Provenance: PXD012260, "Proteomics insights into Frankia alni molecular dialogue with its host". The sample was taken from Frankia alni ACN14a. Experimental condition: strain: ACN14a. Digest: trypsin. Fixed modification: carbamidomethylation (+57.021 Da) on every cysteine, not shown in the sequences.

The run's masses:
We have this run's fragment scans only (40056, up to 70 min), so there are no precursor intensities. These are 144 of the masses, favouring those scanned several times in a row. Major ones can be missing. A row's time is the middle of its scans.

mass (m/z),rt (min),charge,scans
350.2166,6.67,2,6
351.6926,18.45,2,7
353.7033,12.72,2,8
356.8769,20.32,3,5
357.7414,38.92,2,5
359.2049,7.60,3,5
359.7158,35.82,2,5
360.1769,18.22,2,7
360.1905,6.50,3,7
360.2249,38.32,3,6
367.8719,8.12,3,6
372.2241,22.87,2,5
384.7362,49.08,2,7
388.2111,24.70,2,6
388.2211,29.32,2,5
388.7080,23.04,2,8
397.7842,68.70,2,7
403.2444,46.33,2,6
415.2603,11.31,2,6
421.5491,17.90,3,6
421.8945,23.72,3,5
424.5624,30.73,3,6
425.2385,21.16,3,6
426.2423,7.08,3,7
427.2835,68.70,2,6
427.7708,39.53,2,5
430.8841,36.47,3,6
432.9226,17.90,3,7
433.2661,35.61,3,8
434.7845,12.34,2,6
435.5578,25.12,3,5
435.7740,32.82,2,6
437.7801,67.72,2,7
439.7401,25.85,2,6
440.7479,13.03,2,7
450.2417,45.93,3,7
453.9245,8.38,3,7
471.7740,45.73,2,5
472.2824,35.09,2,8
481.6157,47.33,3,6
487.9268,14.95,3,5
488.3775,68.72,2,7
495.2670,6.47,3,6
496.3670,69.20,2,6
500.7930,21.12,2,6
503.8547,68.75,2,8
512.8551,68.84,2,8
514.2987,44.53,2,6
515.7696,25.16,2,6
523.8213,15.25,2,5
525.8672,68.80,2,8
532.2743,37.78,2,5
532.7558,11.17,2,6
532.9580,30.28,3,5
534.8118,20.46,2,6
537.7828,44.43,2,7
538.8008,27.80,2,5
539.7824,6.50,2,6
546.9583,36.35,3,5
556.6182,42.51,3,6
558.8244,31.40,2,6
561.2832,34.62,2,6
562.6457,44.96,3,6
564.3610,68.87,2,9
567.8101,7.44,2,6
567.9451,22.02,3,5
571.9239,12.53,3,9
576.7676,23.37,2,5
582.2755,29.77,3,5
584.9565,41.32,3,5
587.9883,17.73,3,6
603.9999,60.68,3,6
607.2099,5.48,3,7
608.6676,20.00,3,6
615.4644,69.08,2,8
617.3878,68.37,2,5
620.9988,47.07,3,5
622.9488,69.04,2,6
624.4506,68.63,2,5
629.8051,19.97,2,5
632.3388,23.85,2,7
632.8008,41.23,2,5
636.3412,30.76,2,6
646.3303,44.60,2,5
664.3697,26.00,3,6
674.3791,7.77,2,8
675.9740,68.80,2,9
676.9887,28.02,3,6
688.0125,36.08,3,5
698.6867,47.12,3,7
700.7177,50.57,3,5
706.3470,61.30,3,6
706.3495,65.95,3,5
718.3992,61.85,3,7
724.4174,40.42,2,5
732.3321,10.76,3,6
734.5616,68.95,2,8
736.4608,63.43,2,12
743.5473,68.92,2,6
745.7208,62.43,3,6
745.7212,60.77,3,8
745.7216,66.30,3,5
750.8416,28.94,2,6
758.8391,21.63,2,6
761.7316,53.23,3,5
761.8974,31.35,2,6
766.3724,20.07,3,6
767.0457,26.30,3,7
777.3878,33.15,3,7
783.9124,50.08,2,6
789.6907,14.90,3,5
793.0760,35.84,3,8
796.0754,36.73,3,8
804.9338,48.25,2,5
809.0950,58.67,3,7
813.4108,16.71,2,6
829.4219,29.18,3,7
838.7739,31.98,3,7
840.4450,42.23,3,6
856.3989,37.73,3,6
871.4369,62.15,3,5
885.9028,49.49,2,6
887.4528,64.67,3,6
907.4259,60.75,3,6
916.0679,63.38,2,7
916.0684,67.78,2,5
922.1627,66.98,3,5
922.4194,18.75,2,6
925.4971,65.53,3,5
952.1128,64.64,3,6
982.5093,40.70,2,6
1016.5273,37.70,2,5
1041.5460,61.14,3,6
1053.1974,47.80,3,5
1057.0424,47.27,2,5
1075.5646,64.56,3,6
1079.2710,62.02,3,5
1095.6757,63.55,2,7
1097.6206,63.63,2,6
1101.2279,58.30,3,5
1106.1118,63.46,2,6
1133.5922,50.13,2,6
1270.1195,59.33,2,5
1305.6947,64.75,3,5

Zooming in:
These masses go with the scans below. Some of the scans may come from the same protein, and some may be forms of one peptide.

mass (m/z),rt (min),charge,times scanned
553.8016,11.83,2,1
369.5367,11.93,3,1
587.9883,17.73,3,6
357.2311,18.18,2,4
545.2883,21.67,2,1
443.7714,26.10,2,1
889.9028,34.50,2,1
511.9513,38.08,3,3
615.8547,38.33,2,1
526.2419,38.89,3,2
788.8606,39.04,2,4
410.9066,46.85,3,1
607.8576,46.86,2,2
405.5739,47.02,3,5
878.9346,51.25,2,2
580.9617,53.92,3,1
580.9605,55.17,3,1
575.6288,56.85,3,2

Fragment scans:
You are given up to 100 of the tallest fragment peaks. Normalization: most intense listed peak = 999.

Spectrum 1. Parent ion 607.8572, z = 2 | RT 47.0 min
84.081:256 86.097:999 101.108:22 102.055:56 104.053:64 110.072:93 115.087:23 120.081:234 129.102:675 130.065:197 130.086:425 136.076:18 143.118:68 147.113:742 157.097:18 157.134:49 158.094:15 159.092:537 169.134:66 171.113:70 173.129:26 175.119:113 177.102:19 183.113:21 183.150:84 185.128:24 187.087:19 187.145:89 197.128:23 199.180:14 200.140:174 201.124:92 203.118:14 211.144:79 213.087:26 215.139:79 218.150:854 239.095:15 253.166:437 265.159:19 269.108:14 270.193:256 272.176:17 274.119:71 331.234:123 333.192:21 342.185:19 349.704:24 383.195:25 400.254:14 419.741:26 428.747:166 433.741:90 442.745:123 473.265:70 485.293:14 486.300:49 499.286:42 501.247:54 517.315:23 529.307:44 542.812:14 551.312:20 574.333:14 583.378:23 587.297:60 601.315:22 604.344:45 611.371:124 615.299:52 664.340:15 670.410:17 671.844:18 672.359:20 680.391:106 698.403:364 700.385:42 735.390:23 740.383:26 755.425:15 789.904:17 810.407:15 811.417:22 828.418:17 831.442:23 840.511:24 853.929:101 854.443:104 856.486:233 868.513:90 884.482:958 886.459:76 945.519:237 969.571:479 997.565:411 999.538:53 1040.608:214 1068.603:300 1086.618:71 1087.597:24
What each peak is: 84.081 [Imm-K-NH3]; 86.097 [Imm-L/I]; 101.108 [Imm-K]; 104.053 [Imm-M]; 129.102 [y1-H2O]; 130.086 [y1-NH3]; 147.113 [y1]; 157.134 [internal-IA-CO]; 159.092 [Imm-W]; 183.150 [internal-PL-CO]; 185.128 [internal-IA]; 200.140 [y2-H2O]; 201.124 [y2-NH3]; 211.144 [internal-PL]; 218.150 [y2]; 253.166 [b2-NH3]; 270.193 [b2]; 274.119 [internal-SW]; 331.234 [y3]; 342.185 [internal-PLM]; 349.704 [b6^2+]; 433.741 [b7-H2O^2+]; 442.745 [b7^2+]; 473.265 [y8^2+]; 499.286 [b8^2+]; 517.315 [y4]; 551.312 [y9^2+]; 583.378 [a5]; 604.344 [y5]; 611.371 [b5]; 615.299 [internal-PLMSW]; 670.410 [a6]; 680.391 [b6-H2O]; 698.403 [b6]; 735.390 [y6]; 831.442 [y7-NH3]; 856.486 [a7]; 884.482 [b7]; 945.519 [y8]; 969.571 [a8]; 997.565 [b8]; 1040.608 [a9]; 1068.603 [b9]
Proposed peptides:
1. LRPLMSWIAK (confidence 0.99)

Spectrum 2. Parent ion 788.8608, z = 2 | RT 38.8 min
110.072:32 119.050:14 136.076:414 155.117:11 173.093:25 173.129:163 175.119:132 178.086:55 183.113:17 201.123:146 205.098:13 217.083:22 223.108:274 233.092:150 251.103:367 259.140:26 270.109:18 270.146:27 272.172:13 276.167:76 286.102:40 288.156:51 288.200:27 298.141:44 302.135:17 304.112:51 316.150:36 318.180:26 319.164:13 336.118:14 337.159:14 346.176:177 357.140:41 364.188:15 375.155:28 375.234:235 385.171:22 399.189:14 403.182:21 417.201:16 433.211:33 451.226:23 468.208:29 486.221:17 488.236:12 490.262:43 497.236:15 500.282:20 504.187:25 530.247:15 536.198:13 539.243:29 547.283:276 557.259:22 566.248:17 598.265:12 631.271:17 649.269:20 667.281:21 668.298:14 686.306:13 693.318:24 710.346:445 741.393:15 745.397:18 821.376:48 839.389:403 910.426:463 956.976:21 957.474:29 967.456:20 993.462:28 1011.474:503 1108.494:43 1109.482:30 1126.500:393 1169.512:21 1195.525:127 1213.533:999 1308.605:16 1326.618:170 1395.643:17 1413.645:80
What each peak is: 136.076 [Imm-Y]; 173.093 [internal-TA]; 173.129 [internal-SI-CO]; 175.119 [y1]; 183.113 [internal-SI-H2O]; 201.123 [internal-SI]; 217.083 [internal-DT]; 223.108 [a2]; 233.092 [b2-H2O]; 251.103 [b2]; 259.140 [y2-NH3]; 270.146 [internal-SIS-H2O]; 276.167 [y2]; 286.102 [internal-SDT-H2O]; 288.156 [internal-SIS]; 298.141 [internal-ISD-H2O]; 302.135 [internal-TAE]; 304.112 [internal-SDT]; 316.150 [internal-ISD]; 336.118 [internal-YGD]; 346.176 [b3-H2O]; 364.188 [b3]; 375.234 [y3]; 403.182 [internal-SISD]; 417.201 [internal-ISDT]; 433.211 [b4-H2O]; 490.262 [y4]; 497.236 [y9-H2O^2+]; 547.283 [y5]; 566.248 [b5]; 598.265 [y11-H2O^2+]; 693.318 [y6-NH3]; 710.346 [y6]; 821.376 [y7-H2O]; 839.389 [y7]; 910.426 [y8]; 993.462 [y9-H2O]; 1011.474 [y9]; 1108.494 [y10-H2O]; 1109.482 [y10-NH3]; 1126.500 [y10]; 1195.525 [y11-H2O]; 1213.533 [y11]; 1308.605 [y12-H2O]; 1326.618 [y12]; 1395.643 [y13-H2O]; 1413.645 [y13]
Proposed peptides:
1. YSISDTAEYGDVTR (confidence 0.99)

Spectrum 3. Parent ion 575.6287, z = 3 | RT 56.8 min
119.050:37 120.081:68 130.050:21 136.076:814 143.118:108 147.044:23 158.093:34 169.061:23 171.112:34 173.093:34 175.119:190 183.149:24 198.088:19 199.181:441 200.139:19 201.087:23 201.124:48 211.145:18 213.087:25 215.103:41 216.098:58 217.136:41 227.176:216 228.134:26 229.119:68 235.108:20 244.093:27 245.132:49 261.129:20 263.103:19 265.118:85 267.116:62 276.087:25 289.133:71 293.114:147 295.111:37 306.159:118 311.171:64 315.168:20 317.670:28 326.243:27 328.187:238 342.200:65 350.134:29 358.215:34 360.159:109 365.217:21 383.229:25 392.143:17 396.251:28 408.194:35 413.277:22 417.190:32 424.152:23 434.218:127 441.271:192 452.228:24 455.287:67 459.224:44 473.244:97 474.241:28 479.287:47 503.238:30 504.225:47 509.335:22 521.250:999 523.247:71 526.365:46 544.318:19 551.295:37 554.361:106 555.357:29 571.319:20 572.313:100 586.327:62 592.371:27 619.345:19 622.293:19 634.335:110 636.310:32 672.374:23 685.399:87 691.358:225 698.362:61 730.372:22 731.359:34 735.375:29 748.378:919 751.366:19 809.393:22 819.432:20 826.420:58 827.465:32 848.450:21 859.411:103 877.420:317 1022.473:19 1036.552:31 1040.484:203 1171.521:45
What each peak is: 136.076 [Imm-Y]; 143.118 [internal-GI-CO]; 158.093 [y1-NH3]; 171.112 [internal-GI]; 175.119 [y1]; 198.088 [internal-SQ-H2O]; 199.181 [a2]; 201.124 [internal-IS]; 215.103 [internal-VD]; 216.098 [internal-SQ]; 217.136 [internal-LM-CO]; 227.176 [b2]; 228.134 [internal-GGI]; 229.119 [internal-DL]; 244.093 [internal-EGG]; 245.132 [internal-LM]; 261.129 [y4^2+]; 265.118 [internal-YE-CO]; 267.116 [internal-MY-CO]; 289.133 [y2-NH3]; 293.114 [internal-YE]; 295.111 [internal-MY]; 306.159 [y2]; 315.168 [internal-GGIS]; 317.670 [y5^2+]; 326.243 [b3]; 328.187 [internal-IVD]; 350.134 [internal-YEG]; 360.159 [internal-DLM]; 408.194 [internal-LMY]; 413.277 [a4]; 417.190 [y3-NH3]; 424.152 [internal-MYE]; 434.218 [y3]; 441.271 [b4]; 503.238 [y4-H2O]; 504.225 [y4-NH3]; 521.250 [y4]; 554.361 [b5]; 634.335 [y5]; 685.399 [b6]; 691.358 [y6]; 730.372 [y7-H2O]; 748.378 [y7]; 859.411 [y8-H2O]; 877.420 [y8]; 1022.473 [y9-H2O]; 1040.484 [y9]; 1171.521 [y10]
Proposed peptides:
1. LIVDLMYEGGISQMR (confidence 0.99)

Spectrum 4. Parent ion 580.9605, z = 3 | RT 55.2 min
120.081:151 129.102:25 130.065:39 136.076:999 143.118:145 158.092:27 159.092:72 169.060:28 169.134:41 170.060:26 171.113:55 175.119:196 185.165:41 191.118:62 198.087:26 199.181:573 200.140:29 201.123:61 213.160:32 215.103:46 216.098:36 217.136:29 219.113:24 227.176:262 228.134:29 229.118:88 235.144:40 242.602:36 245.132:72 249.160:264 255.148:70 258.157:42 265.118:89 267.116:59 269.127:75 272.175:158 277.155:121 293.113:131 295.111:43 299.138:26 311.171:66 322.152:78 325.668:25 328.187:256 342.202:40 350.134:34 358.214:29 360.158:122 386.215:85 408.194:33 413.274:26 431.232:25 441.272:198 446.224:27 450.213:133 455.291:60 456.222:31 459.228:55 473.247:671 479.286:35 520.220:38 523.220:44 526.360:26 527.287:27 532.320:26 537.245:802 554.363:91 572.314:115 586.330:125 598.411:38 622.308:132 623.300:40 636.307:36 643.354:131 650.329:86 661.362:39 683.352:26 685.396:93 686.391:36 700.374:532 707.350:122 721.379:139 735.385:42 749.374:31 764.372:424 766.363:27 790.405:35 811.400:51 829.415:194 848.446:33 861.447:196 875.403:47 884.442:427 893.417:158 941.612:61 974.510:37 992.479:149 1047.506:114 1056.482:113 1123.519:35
Relative to scan 3, this peptide measures about 16.00 Da heavier. The peaks in common include that scan's b2, b4, b6 and y1. Moved by the same mass, divided by the ion's charge: scan 3's y2 to 322.152, y3 to 450.213, y4 to 537.245, y4^2+ to 269.127, y5 to 650.329.
What each peak is: 136.076 [Imm-Y]; 143.118 [internal-GI-CO]; 158.092 [y1-NH3]; 171.113 [internal-GI]; 175.119 [y1]; 185.165 [internal-IV-CO]; 198.087 [internal-SQ-H2O]; 199.181 [a2]; 201.123 [internal-IS]; 213.160 [internal-IV]; 215.103 [internal-VD]; 216.098 [internal-SQ]; 217.136 [internal-LM-CO]; 227.176 [b2]; 228.134 [internal-GGI]; 229.118 [internal-DL]; 245.132 [internal-LM]; 258.157 [y2-CH4SO]; 265.118 [internal-YE-CO]; 267.116 [internal-MY-CO]; 269.127 [y4^2+]; 293.113 [internal-YE]; 295.111 [internal-MY]; 322.152 [y2]; 325.668 [y5^2+]; 328.187 [internal-IVD]; 350.134 [internal-YEG]; 360.158 [internal-DLM]; 386.215 [y3-CH4SO]; 408.194 [internal-LMY]; 413.274 [a4]; 441.272 [b4]; 450.213 [y3]; 459.228 [internal-VDLM]; 473.247 [y4-CH4SO]; 520.220 [y4-NH3]; 523.220 [internal-DLMY]; 537.245 [y4]; 586.330 [y5-CH4SO]; 643.354 [y6-CH4SO]; 650.329 [y5]; 685.396 [b6]; 700.374 [y7-CH4SO]; 707.350 [y6]; 764.372 [y7]; 829.415 [y8-CH4SO]; 875.403 [y8-H2O]; 893.417 [y8]; 992.479 [y9-CH4SO]; 1056.482 [y9]; 1123.519 [y10-CH4SO]
Proposed peptides:
1. LIVDLMYEGGISQM[Oxidation]R (confidence 0.99)
Probably co-isolated: IYYVNWFR, charge 2, m/z 580.80; its peaks: 277.155 [b2]; 622.308 [y4]; 721.379 [y5]; 884.442 [y6]; 1047.506 [y7]

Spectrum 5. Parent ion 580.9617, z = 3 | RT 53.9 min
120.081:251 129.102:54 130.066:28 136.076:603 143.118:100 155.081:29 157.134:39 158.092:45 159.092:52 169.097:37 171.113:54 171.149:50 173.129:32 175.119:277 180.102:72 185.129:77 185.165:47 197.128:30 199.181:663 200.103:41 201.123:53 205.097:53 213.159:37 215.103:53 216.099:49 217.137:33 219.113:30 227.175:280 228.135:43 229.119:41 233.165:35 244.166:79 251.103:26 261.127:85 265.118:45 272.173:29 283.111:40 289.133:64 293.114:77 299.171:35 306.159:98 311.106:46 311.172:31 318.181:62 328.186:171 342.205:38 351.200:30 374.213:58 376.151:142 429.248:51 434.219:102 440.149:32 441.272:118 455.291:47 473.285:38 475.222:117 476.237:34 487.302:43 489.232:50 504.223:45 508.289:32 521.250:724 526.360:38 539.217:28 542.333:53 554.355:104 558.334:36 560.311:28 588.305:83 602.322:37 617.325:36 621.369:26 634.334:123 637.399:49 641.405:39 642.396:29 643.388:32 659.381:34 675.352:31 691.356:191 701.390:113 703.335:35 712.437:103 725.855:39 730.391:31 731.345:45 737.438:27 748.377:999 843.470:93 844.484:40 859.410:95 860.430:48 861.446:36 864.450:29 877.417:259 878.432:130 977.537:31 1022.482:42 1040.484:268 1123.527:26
Same precursor as scan 4. A modification may sit on another residue here, which would move the fragments between the two sites. Recurring here: that scan's b2, b4 and y1.
What each peak is: 136.076 [Imm-Y]; 143.118 [internal-GI-CO]; 158.092 [y1-NH3]; 171.113 [internal-GI]; 173.129 [internal-IS-CO]; 175.119 [y1]; 185.165 [internal-IV-CO]; 199.181 [a2]; 201.123 [internal-IS]; 213.159 [internal-IV]; 215.103 [internal-VD]; 216.099 [internal-SQ]; 227.175 [b2]; 228.135 [internal-GGI]; 229.119 [internal-DL]; 261.127 [y4^2+]; 265.118 [internal-YE-CO]; 283.111 [internal-M[Oxidation]Y-CO]; 289.133 [y2-NH3]; 293.114 [internal-YE]; 306.159 [y2]; 311.106 [internal-M[Oxidation]Y]; 328.186 [internal-IVD]; 376.151 [internal-DLM[Oxidation]]; 434.219 [y3]; 440.149 [internal-M[Oxidation]YE]; 441.272 [b4]; 475.222 [internal-VDLM[Oxidation]]; 504.223 [y4-NH3]; 521.250 [y4]; 526.360 [a5]; 539.217 [internal-DLM[Oxidation]Y]; 554.355 [b5]; 634.334 [y5]; 691.356 [y6]; 701.390 [b6]; 731.345 [y7-NH3]; 748.377 [y7]; 859.410 [y8-H2O]; 864.450 [b7]; 877.417 [y8]; 1040.484 [y9]; 1123.527 [y10-CH4SO]
Proposed peptides:
1. LIVDLM[Oxidation]YEGGISQMR (confidence 0.99)

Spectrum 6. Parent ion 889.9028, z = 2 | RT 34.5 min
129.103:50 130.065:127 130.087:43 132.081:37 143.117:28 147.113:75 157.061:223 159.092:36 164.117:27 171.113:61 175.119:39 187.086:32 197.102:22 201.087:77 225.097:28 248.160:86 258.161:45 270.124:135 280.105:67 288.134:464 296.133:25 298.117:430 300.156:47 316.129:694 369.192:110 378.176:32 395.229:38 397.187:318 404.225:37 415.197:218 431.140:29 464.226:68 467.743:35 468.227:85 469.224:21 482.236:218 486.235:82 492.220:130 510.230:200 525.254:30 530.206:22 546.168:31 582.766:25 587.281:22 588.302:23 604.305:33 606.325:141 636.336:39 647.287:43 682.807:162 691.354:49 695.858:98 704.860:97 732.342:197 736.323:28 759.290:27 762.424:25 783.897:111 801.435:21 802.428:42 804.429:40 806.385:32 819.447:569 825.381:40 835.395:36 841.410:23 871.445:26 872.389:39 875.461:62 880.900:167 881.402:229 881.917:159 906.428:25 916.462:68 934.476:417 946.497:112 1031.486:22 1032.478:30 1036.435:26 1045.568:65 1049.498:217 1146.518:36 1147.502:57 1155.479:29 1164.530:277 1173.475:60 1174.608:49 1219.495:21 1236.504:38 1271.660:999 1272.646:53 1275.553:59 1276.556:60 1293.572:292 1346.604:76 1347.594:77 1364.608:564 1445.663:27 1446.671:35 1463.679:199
What each peak is: 129.103 [y1-H2O]; 130.087 [y1-NH3]; 143.117 [internal-VA-CO]; 147.113 [y1]; 159.092 [Imm-W]; 171.113 [internal-VA]; 201.087 [internal-AE]; 248.160 [y2]; 288.134 [a2]; 298.117 [b2-H2O]; 300.156 [internal-VAE]; 316.129 [b2]; 395.229 [y3]; 397.187 [b3-H2O]; 415.197 [b3]; 431.140 [internal-AEDD]; 467.743 [y8^2+]; 468.227 [b4-H2O]; 486.235 [b4]; 525.254 [y9^2+]; 582.766 [y10^2+]; 606.325 [y5]; 647.287 [y11^2+]; 682.807 [y12^2+]; 732.342 [y13^2+]; 762.424 [y6]; 801.435 [y7-H2O]; 802.428 [y7-NH3]; 819.447 [y7]; 825.381 [y14^2+]; 880.900 [precursor-H2O^2+]; 881.402 [precursor-H2O^2+ M+1]; 916.462 [y8-H2O]; 934.476 [y8]; 1031.486 [y9-H2O]; 1032.478 [y9-NH3]; 1049.498 [y9]; 1146.518 [y10-H2O]; 1147.502 [y10-NH3]; 1155.479 [b10-H2O]; 1164.530 [y10]; 1173.475 [b10]; 1275.553 [y11-H2O]; 1276.556 [y11-H2O M+1]; 1293.572 [y11]; 1346.604 [y12-H2O]; 1364.608 [y12]; 1445.663 [y13-H2O]; 1446.671 [y13-H2O M+1]; 1463.679 [y13]
Proposed peptides:
1. EWVAEDDN[Deamidated]GRPNFTK (confidence 0.99)

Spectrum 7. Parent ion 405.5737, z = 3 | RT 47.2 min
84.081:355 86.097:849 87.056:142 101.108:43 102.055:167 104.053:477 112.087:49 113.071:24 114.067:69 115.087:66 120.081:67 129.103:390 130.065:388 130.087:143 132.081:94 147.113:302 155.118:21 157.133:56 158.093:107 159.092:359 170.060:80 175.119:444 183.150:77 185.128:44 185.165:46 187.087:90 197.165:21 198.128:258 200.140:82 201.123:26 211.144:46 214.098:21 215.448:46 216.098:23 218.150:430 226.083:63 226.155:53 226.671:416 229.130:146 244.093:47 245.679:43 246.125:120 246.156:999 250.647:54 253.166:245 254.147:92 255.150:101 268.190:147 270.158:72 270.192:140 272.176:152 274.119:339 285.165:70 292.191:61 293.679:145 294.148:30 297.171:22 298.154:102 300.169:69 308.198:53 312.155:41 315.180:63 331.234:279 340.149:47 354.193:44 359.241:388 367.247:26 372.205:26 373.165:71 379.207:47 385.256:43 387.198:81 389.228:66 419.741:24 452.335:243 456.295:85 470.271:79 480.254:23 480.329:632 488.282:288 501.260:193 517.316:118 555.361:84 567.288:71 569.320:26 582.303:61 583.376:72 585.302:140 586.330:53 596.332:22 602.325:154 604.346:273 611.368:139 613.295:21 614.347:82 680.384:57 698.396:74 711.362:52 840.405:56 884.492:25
The same neutral mass as scan 1, in a different charge state and at about the same time. Recurring here: scan 1's b2, b5, b6, y1, y2, y3, y4 and y5.
What each peak is: 84.081 [Imm-K-NH3]; 86.097 [Imm-L/I]; 101.108 [Imm-K]; 104.053 [Imm-M]; 112.087 [Imm-R-NH3]; 129.103 [y1-H2O]; 130.087 [y1-NH3]; 147.113 [y1]; 159.092 [Imm-W]; 175.119 [b3-H2O^2+]; 200.140 [y2-H2O]; 201.123 [y2-NH3]; 218.150 [y2]; 250.647 [y4-NH3^2+]; 253.166 [b2-NH3]; 270.192 [b2]; 331.234 [y3]; 367.247 [b3]; 452.335 [a4]; 480.329 [b4]; 517.316 [y4]; 583.376 [a5]; 586.330 [y5-H2O]; 604.346 [y5]; 611.368 [b5]; 680.384 [b6-H2O]; 698.396 [b6]
Proposed peptides:
1. LRPLMSWIAK (confidence 0.99)
Probably co-isolated: KWWLNELAR, charge 3, m/z 405.89; its peaks: 246.156 [y2]; 315.180 [b2]; 359.241 [y3]; 488.282 [y4]; 501.260 [b3]; 602.325 [y5]; 614.347 [b4]

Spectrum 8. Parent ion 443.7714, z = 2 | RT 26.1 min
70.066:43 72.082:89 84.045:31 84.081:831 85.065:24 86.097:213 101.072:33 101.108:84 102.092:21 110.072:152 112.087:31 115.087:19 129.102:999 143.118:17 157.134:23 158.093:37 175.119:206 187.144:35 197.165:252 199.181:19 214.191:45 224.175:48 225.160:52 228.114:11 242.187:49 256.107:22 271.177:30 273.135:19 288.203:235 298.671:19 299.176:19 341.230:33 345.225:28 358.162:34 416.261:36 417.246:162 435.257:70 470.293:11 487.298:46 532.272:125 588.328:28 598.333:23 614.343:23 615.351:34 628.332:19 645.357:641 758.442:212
What each peak is: 84.045 [Imm-E-H2O]; 84.081 [Imm-K-NH3]; 86.097 [Imm-L/I]; 101.108 [a1]; 112.087 [Imm-R-NH3]; 158.093 [y1-NH3]; 175.119 [y1]; 214.191 [a2]; 224.175 [b2-H2O]; 225.160 [b2-NH3]; 242.187 [b2]; 271.177 [y2-NH3]; 288.203 [y2]; 358.162 [internal-LDE]; 417.246 [y3]; 435.257 [precursor-NH3^2+]; 470.293 [b4]; 532.272 [y4]; 628.332 [y5-NH3]; 645.357 [y5]; 758.442 [y6]
Proposed peptides:
1. KILDEIR (confidence 0.99)

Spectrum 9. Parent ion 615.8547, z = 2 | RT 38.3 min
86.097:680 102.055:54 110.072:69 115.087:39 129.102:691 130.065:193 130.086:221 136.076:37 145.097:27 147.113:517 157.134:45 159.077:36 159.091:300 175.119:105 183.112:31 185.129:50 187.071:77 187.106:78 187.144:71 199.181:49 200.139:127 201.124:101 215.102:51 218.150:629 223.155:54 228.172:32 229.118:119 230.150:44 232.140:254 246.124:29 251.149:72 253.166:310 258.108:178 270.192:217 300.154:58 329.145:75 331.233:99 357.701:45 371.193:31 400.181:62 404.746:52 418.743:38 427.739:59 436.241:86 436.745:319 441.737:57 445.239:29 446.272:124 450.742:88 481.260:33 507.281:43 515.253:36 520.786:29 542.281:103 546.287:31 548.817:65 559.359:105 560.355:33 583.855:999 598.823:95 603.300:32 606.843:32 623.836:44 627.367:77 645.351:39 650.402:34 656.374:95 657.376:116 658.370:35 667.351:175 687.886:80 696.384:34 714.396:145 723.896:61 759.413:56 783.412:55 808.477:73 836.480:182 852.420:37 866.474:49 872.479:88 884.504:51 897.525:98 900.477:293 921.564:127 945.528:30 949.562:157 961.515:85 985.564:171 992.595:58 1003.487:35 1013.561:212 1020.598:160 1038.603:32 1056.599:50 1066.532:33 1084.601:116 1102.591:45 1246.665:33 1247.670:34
Against scan 1, this peptide measures about 15.99 Da heavier. Recurring here: that scan's b2, y1, y2 and y3. Moved by the same mass, divided by the ion's charge: scan 1's b5 to 627.367, b6 to 714.396, b6^2+ to 357.701, b7 to 900.477, b7^2+ to 450.742.
What each peak is: 86.097 [Imm-L/I]; 129.102 [y1-H2O]; 130.086 [y1-NH3]; 147.113 [y1]; 159.091 [Imm-W]; 200.139 [y2-H2O]; 201.124 [y2-NH3]; 218.150 [y2]; 253.166 [b2-NH3]; 270.192 [b2]; 331.233 [y3]; 357.701 [b6^2+]; 441.737 [b7-H2O^2+]; 450.742 [b7^2+]; 481.260 [y8^2+]; 507.281 [b8^2+]; 583.855 [precursor-CH4SO^2+]; 606.843 [precursor-H2O^2+]; 627.367 [b5]; 650.402 [b6-CH4SO]; 696.384 [b6-H2O]; 714.396 [b6]; 836.480 [b7-CH4SO]; 872.479 [a7]; 897.525 [y8-CH4SO]; 900.477 [b7]; 949.562 [b8-CH4SO]; 961.515 [y8]; 985.564 [a8]; 1013.561 [b8]; 1020.598 [b9-CH4SO]; 1056.599 [a9]; 1084.601 [b9]
Proposed peptides:
1. LRPLM[Oxidation]SWIAK (confidence 0.99)

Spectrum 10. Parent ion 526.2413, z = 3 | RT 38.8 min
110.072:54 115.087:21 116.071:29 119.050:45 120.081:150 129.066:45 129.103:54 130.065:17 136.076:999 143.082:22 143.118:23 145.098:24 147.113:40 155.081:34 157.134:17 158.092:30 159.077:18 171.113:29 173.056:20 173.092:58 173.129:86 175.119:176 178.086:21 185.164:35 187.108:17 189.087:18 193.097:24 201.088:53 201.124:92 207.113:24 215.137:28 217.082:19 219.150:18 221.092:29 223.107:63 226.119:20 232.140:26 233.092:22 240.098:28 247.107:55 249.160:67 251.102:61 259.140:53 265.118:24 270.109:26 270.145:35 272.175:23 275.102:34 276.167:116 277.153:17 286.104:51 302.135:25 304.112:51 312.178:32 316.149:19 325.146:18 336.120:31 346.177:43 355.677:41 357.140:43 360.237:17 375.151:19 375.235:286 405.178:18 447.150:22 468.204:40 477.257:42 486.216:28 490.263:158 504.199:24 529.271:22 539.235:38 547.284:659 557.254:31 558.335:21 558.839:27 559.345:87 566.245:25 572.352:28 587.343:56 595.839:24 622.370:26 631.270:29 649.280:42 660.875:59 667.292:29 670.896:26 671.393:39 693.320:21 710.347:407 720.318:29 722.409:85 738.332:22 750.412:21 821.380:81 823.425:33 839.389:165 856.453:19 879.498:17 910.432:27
The same neutral mass as scan 2, at another charge and at about the same time. Shared peaks include that scan's y1, y2, y3, y4, y5, y6, y7 and y8.
What each peak is: 136.076 [Imm-Y]; 145.098 [internal-TA-CO]; 155.081 [internal-TA-H2O]; 158.092 [y1-NH3]; 173.056 [internal-GD]; 173.092 [internal-TA]; 173.129 [internal-SI-CO]; 175.119 [y1]; 189.087 [internal-DT-CO]; 193.097 [internal-YG-CO]; 201.088 [internal-AE]; 201.124 [internal-SI]; 217.082 [internal-DT]; 221.092 [internal-YG]; 223.107 [a2]; 233.092 [b2-H2O]; 251.102 [b2]; 259.140 [y2-NH3]; 276.167 [y2]; 286.104 [internal-SDT-H2O]; 302.135 [internal-TAE]; 304.112 [internal-SDT]; 316.149 [internal-ISD]; 336.120 [internal-YGD]; 346.177 [b3-H2O]; 355.677 [y6^2+]; 375.151 [internal-SDTA]; 375.235 [y3]; 490.263 [y4]; 529.271 [y5-H2O]; 547.284 [y5]; 566.245 [b5]; 649.280 [b6-H2O]; 667.292 [b6]; 693.320 [y6-NH3]; 710.347 [y6]; 720.318 [b7-H2O]; 738.332 [b7]; 821.380 [y7-H2O]; 839.389 [y7]; 910.432 [y8]
Proposed peptides:
1. YSISDTAEYGDVTR (confidence 0.99)

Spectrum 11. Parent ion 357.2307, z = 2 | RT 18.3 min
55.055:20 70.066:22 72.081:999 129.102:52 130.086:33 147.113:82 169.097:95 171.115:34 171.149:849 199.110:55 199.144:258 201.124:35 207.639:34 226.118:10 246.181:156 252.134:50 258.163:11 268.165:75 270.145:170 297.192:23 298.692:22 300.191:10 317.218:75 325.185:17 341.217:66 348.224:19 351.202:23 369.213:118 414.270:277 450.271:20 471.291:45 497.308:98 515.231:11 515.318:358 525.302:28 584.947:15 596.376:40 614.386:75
What each peak is: 70.066 [Imm-P]; 72.081 [Imm-V]; 129.102 [y1-H2O]; 130.086 [y1-NH3]; 147.113 [y1]; 169.097 [internal-PA]; 171.149 [a2]; 199.144 [b2]; 201.124 [internal-VT]; 207.639 [y4^2+]; 246.181 [y2]; 252.134 [internal-TPA-H2O]; 258.163 [y5^2+]; 268.165 [internal-PAV]; 270.145 [internal-TPA]; 298.692 [y6-H2O^2+]; 300.191 [b3]; 317.218 [y3]; 348.224 [precursor-H2O^2+]; 369.213 [internal-VTPA]; 414.270 [y4]; 450.271 [b5-H2O]; 497.308 [y5-H2O]; 515.318 [y5]; 596.376 [y6-H2O]; 614.386 [y6]
Proposed peptides:
1. VVTPAVK (confidence 0.99)

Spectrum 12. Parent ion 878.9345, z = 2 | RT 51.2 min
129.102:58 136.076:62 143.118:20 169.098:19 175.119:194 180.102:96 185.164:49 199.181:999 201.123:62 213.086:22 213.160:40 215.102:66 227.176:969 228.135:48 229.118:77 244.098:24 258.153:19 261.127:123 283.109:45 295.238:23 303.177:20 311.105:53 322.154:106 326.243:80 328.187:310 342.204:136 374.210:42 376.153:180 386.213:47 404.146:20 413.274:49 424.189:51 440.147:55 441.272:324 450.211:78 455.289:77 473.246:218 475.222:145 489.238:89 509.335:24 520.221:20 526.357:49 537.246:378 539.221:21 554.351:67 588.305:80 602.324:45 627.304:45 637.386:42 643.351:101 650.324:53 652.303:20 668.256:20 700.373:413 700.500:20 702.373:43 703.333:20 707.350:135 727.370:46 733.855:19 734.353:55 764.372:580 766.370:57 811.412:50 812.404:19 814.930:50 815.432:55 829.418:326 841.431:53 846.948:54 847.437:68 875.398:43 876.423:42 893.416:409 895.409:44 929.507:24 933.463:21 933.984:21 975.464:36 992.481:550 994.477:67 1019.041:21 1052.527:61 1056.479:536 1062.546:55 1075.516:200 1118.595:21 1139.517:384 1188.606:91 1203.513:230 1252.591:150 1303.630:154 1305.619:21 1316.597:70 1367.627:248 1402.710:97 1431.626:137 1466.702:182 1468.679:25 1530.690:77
Compared with scan 5, the neutral mass is about 15.99 Da heavier. The peaks in common include scan 5's b2, b4, b5 and y1. Shifted by that mass: that scan's y2 to 322.154, y3 to 450.211, y4 to 537.246, y5 to 650.324, y6 to 707.350.
What each peak is: 136.076 [Imm-Y]; 175.119 [y1]; 185.164 [internal-IV-CO]; 199.181 [a2]; 201.123 [internal-IS]; 213.160 [internal-IV]; 215.102 [internal-VD]; 227.176 [b2]; 228.135 [internal-GGI]; 229.118 [internal-DL]; 261.127 [internal-LM[Oxidation]]; 283.109 [internal-M[Oxidation]Y-CO]; 311.105 [internal-M[Oxidation]Y]; 322.154 [y2]; 326.243 [b3]; 328.187 [internal-IVD]; 376.153 [internal-DLM[Oxidation]]; 386.213 [y3-CH4SO]; 413.274 [a4]; 424.189 [internal-LM[Oxidation]Y]; 440.147 [internal-M[Oxidation]YE]; 441.272 [b4]; 450.211 [y3]; 473.246 [y4-CH4SO]; 475.222 [internal-VDLM[Oxidation]]; 520.221 [y4-NH3]; 526.357 [a5]; 537.246 [y4]; 554.351 [b5]; 643.351 [y6-CH4SO]; 650.324 [y5]; 700.373 [y7-CH4SO]; 707.350 [y6]; 764.372 [y7]; 829.418 [y8-CH4SO]; 875.398 [y8-H2O]; 893.416 [y8]; 992.481 [y9-CH4SO]; 1056.479 [y9]; 1139.517 [y10-CH4SO]; 1203.513 [y10]; 1252.591 [y11-CH4SO]; 1316.597 [y11]; 1367.627 [y12-CH4SO]; 1431.626 [y12]; 1466.702 [y13-CH4SO]; 1530.690 [y13]
Proposed peptides:
1. LIVDLM[Oxidation]YEGGISQM[Oxidation]R (confidence 0.99)

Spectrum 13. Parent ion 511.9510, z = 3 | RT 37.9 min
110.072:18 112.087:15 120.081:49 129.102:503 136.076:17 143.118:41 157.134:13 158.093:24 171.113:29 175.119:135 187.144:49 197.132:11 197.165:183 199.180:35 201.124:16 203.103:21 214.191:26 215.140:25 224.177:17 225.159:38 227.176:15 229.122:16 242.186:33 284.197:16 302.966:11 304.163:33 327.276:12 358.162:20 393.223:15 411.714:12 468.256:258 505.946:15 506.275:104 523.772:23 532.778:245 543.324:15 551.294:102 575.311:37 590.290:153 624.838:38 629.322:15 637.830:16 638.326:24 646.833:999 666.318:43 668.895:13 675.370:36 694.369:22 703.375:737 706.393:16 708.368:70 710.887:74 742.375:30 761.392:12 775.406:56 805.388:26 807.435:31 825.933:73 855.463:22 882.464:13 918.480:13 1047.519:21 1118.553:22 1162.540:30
What each peak is: 112.087 [Imm-R-NH3]; 120.081 [Imm-F]; 158.093 [y1-NH3]; 175.119 [y1]; 199.180 [internal-IL-CO]; 214.191 [a2]; 224.177 [b2-H2O]; 225.159 [b2-NH3]; 227.176 [internal-IL]; 242.186 [b2]; 327.276 [a3]; 358.162 [internal-LDE]; 393.223 [y3]; 411.714 [y7^2+]; 468.256 [y8^2+]; 505.946 [precursor-H2O^3+]; 506.275 [precursor-NH3^3+]; 523.772 [y9-H2O^2+]; 532.778 [y9^2+]; 551.294 [y5]; 590.290 [y10^2+]; 637.830 [y11-H2O^2+]; 638.326 [y11-NH3^2+]; 646.833 [y11^2+]; 666.318 [y6]; 694.369 [y12-H2O^2+]; 703.375 [y12^2+]; 805.388 [y7-NH3]; 918.480 [y8-NH3]; 1047.519 [y9-NH3]; 1162.540 [y10-NH3]
Proposed peptides:
1. KILDEIRDGTFAR (confidence 0.99)

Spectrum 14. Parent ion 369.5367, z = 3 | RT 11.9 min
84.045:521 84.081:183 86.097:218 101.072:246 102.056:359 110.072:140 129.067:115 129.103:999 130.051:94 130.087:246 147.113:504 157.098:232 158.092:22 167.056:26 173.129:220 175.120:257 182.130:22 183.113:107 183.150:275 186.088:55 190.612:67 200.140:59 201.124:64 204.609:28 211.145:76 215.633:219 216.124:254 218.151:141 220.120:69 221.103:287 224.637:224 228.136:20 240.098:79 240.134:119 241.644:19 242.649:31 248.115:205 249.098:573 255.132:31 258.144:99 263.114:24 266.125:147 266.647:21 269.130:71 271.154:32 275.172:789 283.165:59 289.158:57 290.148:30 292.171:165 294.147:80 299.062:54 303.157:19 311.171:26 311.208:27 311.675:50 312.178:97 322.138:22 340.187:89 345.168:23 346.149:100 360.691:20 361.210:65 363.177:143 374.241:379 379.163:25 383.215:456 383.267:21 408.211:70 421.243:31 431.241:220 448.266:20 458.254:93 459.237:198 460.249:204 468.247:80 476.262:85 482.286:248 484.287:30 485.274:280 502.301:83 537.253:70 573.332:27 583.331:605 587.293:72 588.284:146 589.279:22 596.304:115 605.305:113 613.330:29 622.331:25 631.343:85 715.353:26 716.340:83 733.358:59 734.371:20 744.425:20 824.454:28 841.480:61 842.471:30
What each peak is: 84.045 [Imm-E-H2O]; 84.081 [Imm-K-NH3]; 86.097 [Imm-L/I]; 101.072 [a1]; 102.056 [Imm-E]; 110.072 [Imm-H]; 129.067 [internal-GA]; 129.103 [y1-H2O]; 130.087 [y1-NH3]; 147.113 [y1]; 157.098 [internal-VG]; 183.150 [internal-PI-CO]; 200.140 [y2-H2O]; 201.124 [y2-NH3]; 211.145 [internal-PI]; 218.151 [y2]; 228.136 [internal-QV]; 248.115 [b2-H2O]; 249.098 [b2-NH3]; 258.144 [y3-NH3]; 266.125 [b2]; 275.172 [y3]; 294.147 [b5-H2O^2+]; 303.157 [b5^2+]; 340.187 [internal-PIE]; 345.168 [b3-H2O]; 346.149 [b3-NH3]; 363.177 [b3]; 374.241 [y4]; 408.211 [b7-NH3^2+]; 421.243 [y8^2+]; 448.266 [a4]; 458.254 [b4-H2O]; 459.237 [b4-NH3]; 468.247 [internal-PIEQ]; 476.262 [b4]; 485.274 [y5-NH3]; 502.301 [y5]; 587.293 [b5-H2O]; 588.284 [b5-NH3]; 605.305 [b5]; 613.330 [y6-H2O]; 631.343 [y6]; 715.353 [b6-H2O]; 716.340 [b6-NH3]; 733.358 [b6]; 744.425 [y7]; 824.454 [y8-NH3]; 841.480 [y8]
Proposed peptides:
1. QHPIEQVGAK (confidence 0.99)

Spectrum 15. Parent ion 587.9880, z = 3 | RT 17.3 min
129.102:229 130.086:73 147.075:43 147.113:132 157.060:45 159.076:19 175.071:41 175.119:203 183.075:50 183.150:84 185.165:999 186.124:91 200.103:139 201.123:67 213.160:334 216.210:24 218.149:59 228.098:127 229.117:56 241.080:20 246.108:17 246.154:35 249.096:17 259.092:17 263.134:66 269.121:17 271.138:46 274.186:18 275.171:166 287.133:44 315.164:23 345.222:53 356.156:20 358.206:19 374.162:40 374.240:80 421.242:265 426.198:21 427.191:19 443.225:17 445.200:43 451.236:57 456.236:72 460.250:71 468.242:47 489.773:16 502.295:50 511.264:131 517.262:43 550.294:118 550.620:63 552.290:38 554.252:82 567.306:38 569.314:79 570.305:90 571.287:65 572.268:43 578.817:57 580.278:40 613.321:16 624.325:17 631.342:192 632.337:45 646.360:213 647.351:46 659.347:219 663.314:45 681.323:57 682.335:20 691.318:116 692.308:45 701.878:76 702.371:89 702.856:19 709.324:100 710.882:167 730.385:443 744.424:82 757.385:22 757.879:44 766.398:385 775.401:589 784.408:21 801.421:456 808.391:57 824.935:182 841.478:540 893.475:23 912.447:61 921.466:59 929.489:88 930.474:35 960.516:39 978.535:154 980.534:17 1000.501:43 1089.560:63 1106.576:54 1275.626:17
Against scan 14, the neutral mass is about 655.35 Da heavier. The peaks in common include that scan's y2, y3, y4, y5, y6, y7, y8 and y8^2+.
What each peak is: 129.102 [y1-H2O]; 130.086 [y1-NH3]; 147.113 [y1]; 185.165 [a2]; 186.124 [internal-GK]; 201.123 [y2-NH3]; 213.160 [b2]; 218.149 [y2]; 229.117 [internal-VE]; 241.080 [internal-EE-H2O]; 259.092 [internal-EE]; 275.171 [y3]; 315.164 [internal-EGK]; 374.240 [y4]; 421.242 [y8^2+]; 443.225 [internal-EGKQ]; 468.242 [internal-PIEQ]; 489.773 [y9^2+]; 502.295 [y5]; 550.294 [y15^3+]; 631.342 [y6]; 646.360 [y12^2+]; 701.878 [y13-H2O^2+]; 702.371 [y13-NH3^2+]; 710.882 [y13^2+]; 744.424 [y7]; 775.401 [y14^2+]; 824.935 [y15^2+]; 841.478 [y8]; 960.516 [y9-H2O]; 978.535 [y9]; 1089.560 [y10-NH3]
Proposed peptides:
1. LVEEGKQHPIEQVGAK (confidence 0.99)
Probably co-isolated: SSAQAAAQDAVR, charge 2, m/z 587.79; its peaks: 175.071 [b2]; 175.119 [y1]; 246.108 [b3]; 274.186 [y2]; 345.222 [y3]; 445.200 [b5]; 460.250 [y4]; 659.347 [y6]; 730.385 [y7]; 801.421 [y8]

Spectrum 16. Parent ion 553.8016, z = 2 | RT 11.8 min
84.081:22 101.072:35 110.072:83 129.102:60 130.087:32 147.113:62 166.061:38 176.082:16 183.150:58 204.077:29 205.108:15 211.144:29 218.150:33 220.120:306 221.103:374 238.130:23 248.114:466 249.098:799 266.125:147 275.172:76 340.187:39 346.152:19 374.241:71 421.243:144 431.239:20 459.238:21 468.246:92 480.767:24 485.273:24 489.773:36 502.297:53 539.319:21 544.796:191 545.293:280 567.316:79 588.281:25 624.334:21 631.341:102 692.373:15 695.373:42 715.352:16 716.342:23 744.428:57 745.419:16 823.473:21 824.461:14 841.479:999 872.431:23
The same neutral mass as scan 14, in a different charge state and at about the same time. The peaks in common include that scan's y2, y3, y4, y5, y6, y7, y8 and y8^2+.
What each peak is: 84.081 [Imm-K-NH3]; 101.072 [a1]; 110.072 [Imm-H]; 129.102 [y1-H2O]; 130.087 [y1-NH3]; 147.113 [y1]; 183.150 [internal-PI-CO]; 211.144 [internal-PI]; 218.150 [y2]; 238.130 [a2]; 248.114 [b2-H2O]; 249.098 [b2-NH3]; 266.125 [b2]; 275.172 [y3]; 340.187 [internal-PIE]; 346.152 [b3-NH3]; 374.241 [y4]; 421.243 [y8^2+]; 459.238 [b4-NH3]; 468.246 [internal-PIEQ]; 480.767 [y9-H2O^2+]; 485.273 [y5-NH3]; 489.773 [y9^2+]; 502.297 [y5]; 544.796 [precursor-H2O^2+]; 545.293 [precursor-NH3^2+]; 567.316 [internal-PIEQV]; 588.281 [b5-NH3]; 624.334 [internal-PIEQVG]; 631.341 [y6]; 715.352 [b6-H2O]; 716.342 [b6-NH3]; 744.428 [y7]; 823.473 [y8-H2O]; 841.479 [y8]; 872.431 [b8-NH3]
Proposed peptides:
1. QHPIEQVGAK (confidence 0.99)

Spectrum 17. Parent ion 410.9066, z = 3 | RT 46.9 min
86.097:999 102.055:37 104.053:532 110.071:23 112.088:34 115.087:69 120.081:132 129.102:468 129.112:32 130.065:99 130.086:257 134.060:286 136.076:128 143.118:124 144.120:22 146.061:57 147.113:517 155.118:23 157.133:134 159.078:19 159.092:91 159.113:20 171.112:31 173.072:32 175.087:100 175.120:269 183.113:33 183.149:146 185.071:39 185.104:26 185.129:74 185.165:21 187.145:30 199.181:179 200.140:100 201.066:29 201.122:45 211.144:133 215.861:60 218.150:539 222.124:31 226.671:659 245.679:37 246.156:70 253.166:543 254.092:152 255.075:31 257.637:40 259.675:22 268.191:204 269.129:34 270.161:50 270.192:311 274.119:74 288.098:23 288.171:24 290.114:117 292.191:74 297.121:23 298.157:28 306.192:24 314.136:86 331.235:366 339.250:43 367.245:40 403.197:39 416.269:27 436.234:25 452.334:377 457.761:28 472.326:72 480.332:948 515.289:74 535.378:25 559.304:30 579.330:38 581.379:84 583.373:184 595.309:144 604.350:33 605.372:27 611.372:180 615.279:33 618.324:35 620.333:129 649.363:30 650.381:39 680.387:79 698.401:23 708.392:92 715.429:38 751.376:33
Same neutral mass as scan 9, in a different charge state, but 9 min later. A modification may sit on another residue here, which would move the fragments between the two sites. The peaks in common include scan 9's b2, y1, y2 and y3.
What each peak is: 86.097 [Imm-L/I]; 104.053 [Imm-M]; 112.088 [Imm-R-NH3]; 129.102 [y1-H2O]; 129.112 [Imm-R]; 130.086 [y1-NH3]; 147.113 [y1]; 157.133 [internal-IA-CO]; 159.092 [Imm-W]; 175.120 [b3-H2O^2+]; 183.149 [internal-PL-CO]; 185.129 [internal-IA]; 200.140 [y2-H2O]; 201.122 [y2-NH3]; 211.144 [internal-PL]; 218.150 [y2]; 253.166 [b2-NH3]; 270.192 [b2]; 290.114 [internal-SW[Oxidation]]; 306.192 [b5^2+]; 331.235 [y3]; 339.250 [a3]; 367.245 [b3]; 403.197 [internal-SW[Oxidation]I]; 452.334 [a4]; 480.332 [b4]; 559.304 [y9^2+]; 583.373 [a5]; 611.372 [b5]; 620.333 [y5]; 680.387 [b6-H2O]; 698.401 [b6]; 751.376 [y6]
Proposed peptides:
1. LRPLMSW[Oxidation]IAK (confidence 0.90)
2. LRPLM[Oxidation]SWIAK (confidence 0.10)
The fragments leave the site open.

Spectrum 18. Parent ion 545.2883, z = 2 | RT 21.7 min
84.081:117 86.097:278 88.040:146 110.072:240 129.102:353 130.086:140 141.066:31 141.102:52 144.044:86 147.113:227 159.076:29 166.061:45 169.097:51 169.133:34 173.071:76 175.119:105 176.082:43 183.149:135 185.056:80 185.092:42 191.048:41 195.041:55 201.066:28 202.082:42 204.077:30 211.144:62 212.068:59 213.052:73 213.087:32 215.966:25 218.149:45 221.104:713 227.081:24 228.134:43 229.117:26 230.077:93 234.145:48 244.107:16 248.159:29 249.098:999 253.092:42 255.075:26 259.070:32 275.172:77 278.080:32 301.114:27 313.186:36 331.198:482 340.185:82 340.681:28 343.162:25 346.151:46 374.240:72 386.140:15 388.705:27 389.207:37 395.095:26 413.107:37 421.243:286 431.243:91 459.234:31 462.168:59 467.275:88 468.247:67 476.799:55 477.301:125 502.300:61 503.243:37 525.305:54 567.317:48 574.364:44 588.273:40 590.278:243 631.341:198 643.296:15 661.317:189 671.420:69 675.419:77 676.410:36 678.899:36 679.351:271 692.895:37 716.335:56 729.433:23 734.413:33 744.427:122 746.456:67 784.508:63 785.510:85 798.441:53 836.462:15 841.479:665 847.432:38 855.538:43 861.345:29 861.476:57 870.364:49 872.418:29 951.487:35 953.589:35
Relative to scan 14, this peptide measures about 17.03 Da lighter. Shared peaks include scan 14's y2, y3, y4, y5, y6, y7, y8 and y8^2+. Moved by the same mass: scan 14's b2 to 249.098, b3 to 346.151, b4 to 459.234, b5 to 588.273, b6 to 716.335.
What each peak is: 84.081 [Imm-K-NH3]; 86.097 [Imm-L/I]; 110.072 [Imm-H]; 129.102 [y1-H2O]; 130.086 [y1-NH3]; 147.113 [y1]; 183.149 [internal-PI-CO]; 211.144 [internal-PI]; 218.149 [y2]; 221.104 [a2]; 228.134 [internal-QV]; 249.098 [b2]; 275.172 [y3]; 340.185 [internal-PIE]; 346.151 [b3]; 374.240 [y4]; 421.243 [y8^2+]; 431.243 [a4]; 459.234 [b4]; 468.247 [internal-PIEQ]; 502.300 [y5]; 567.317 [internal-PIEQV]; 588.273 [b5]; 631.341 [y6]; 716.335 [b6]; 744.427 [y7]; 841.479 [y8]
Proposed peptides:
1. [Gln->pyro-Glu]-QHPIEQVGAK (confidence 0.99)
Probably co-isolated: RPVGGPDPALARPVTK, charge 3, m/z 544.32; its peaks: 248.159 [y2]; 467.275 [b5]; 671.420 [y6]; 679.351 [b7]; 784.508 [y7]; 855.538 [y8]

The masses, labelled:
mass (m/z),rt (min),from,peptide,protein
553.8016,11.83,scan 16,QHPIEQVGAK,ilvC
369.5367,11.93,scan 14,QHPIEQVGAK,ilvC
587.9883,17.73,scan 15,LVEEGKQHPIEQVGAK,ilvC
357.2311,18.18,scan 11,VVTPAVK,ilvC
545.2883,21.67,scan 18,[Gln->pyro-Glu]-QHPIEQVGAK,ilvC
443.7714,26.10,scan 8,KILDEIR,ilvC
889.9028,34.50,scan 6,EWVAEDDN[Deamidated]GRPNFTK,ilvC
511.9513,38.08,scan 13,KILDEIRDGTFAR,ilvC
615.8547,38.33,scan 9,LRPLM[Oxidation]SWIAK,ilvC
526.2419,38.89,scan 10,YSISDTAEYGDVTR,ilvC
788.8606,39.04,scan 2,YSISDTAEYGDVTR,ilvC
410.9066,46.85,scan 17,LRPLMSW[Oxidation]IAK (site uncertain),ilvC
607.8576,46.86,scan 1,LRPLMSWIAK,ilvC
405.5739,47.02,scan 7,LRPLMSWIAK,ilvC
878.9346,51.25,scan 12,LIVDLM[Oxidation]YEGGISQM[Oxidation]R,ilvC
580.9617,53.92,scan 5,LIVDLM[Oxidation]YEGGISQMR,ilvC
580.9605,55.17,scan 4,LIVDLMYEGGISQM[Oxidation]R,ilvC
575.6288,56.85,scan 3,LIVDLMYEGGISQMR,ilvC

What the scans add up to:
- Scans 1, 2, 3, 4, 5, 6, 7, 8, 9, 10, 11, 12, 13, 14, 15, 16, 17 and 18: 9 peptides of Ketol-acid reductoisomerase (NADP(+)) (ilvC, Q0RDI8). These scans cover residues 234-262, 266-272 and 277-330 of its 330 residues.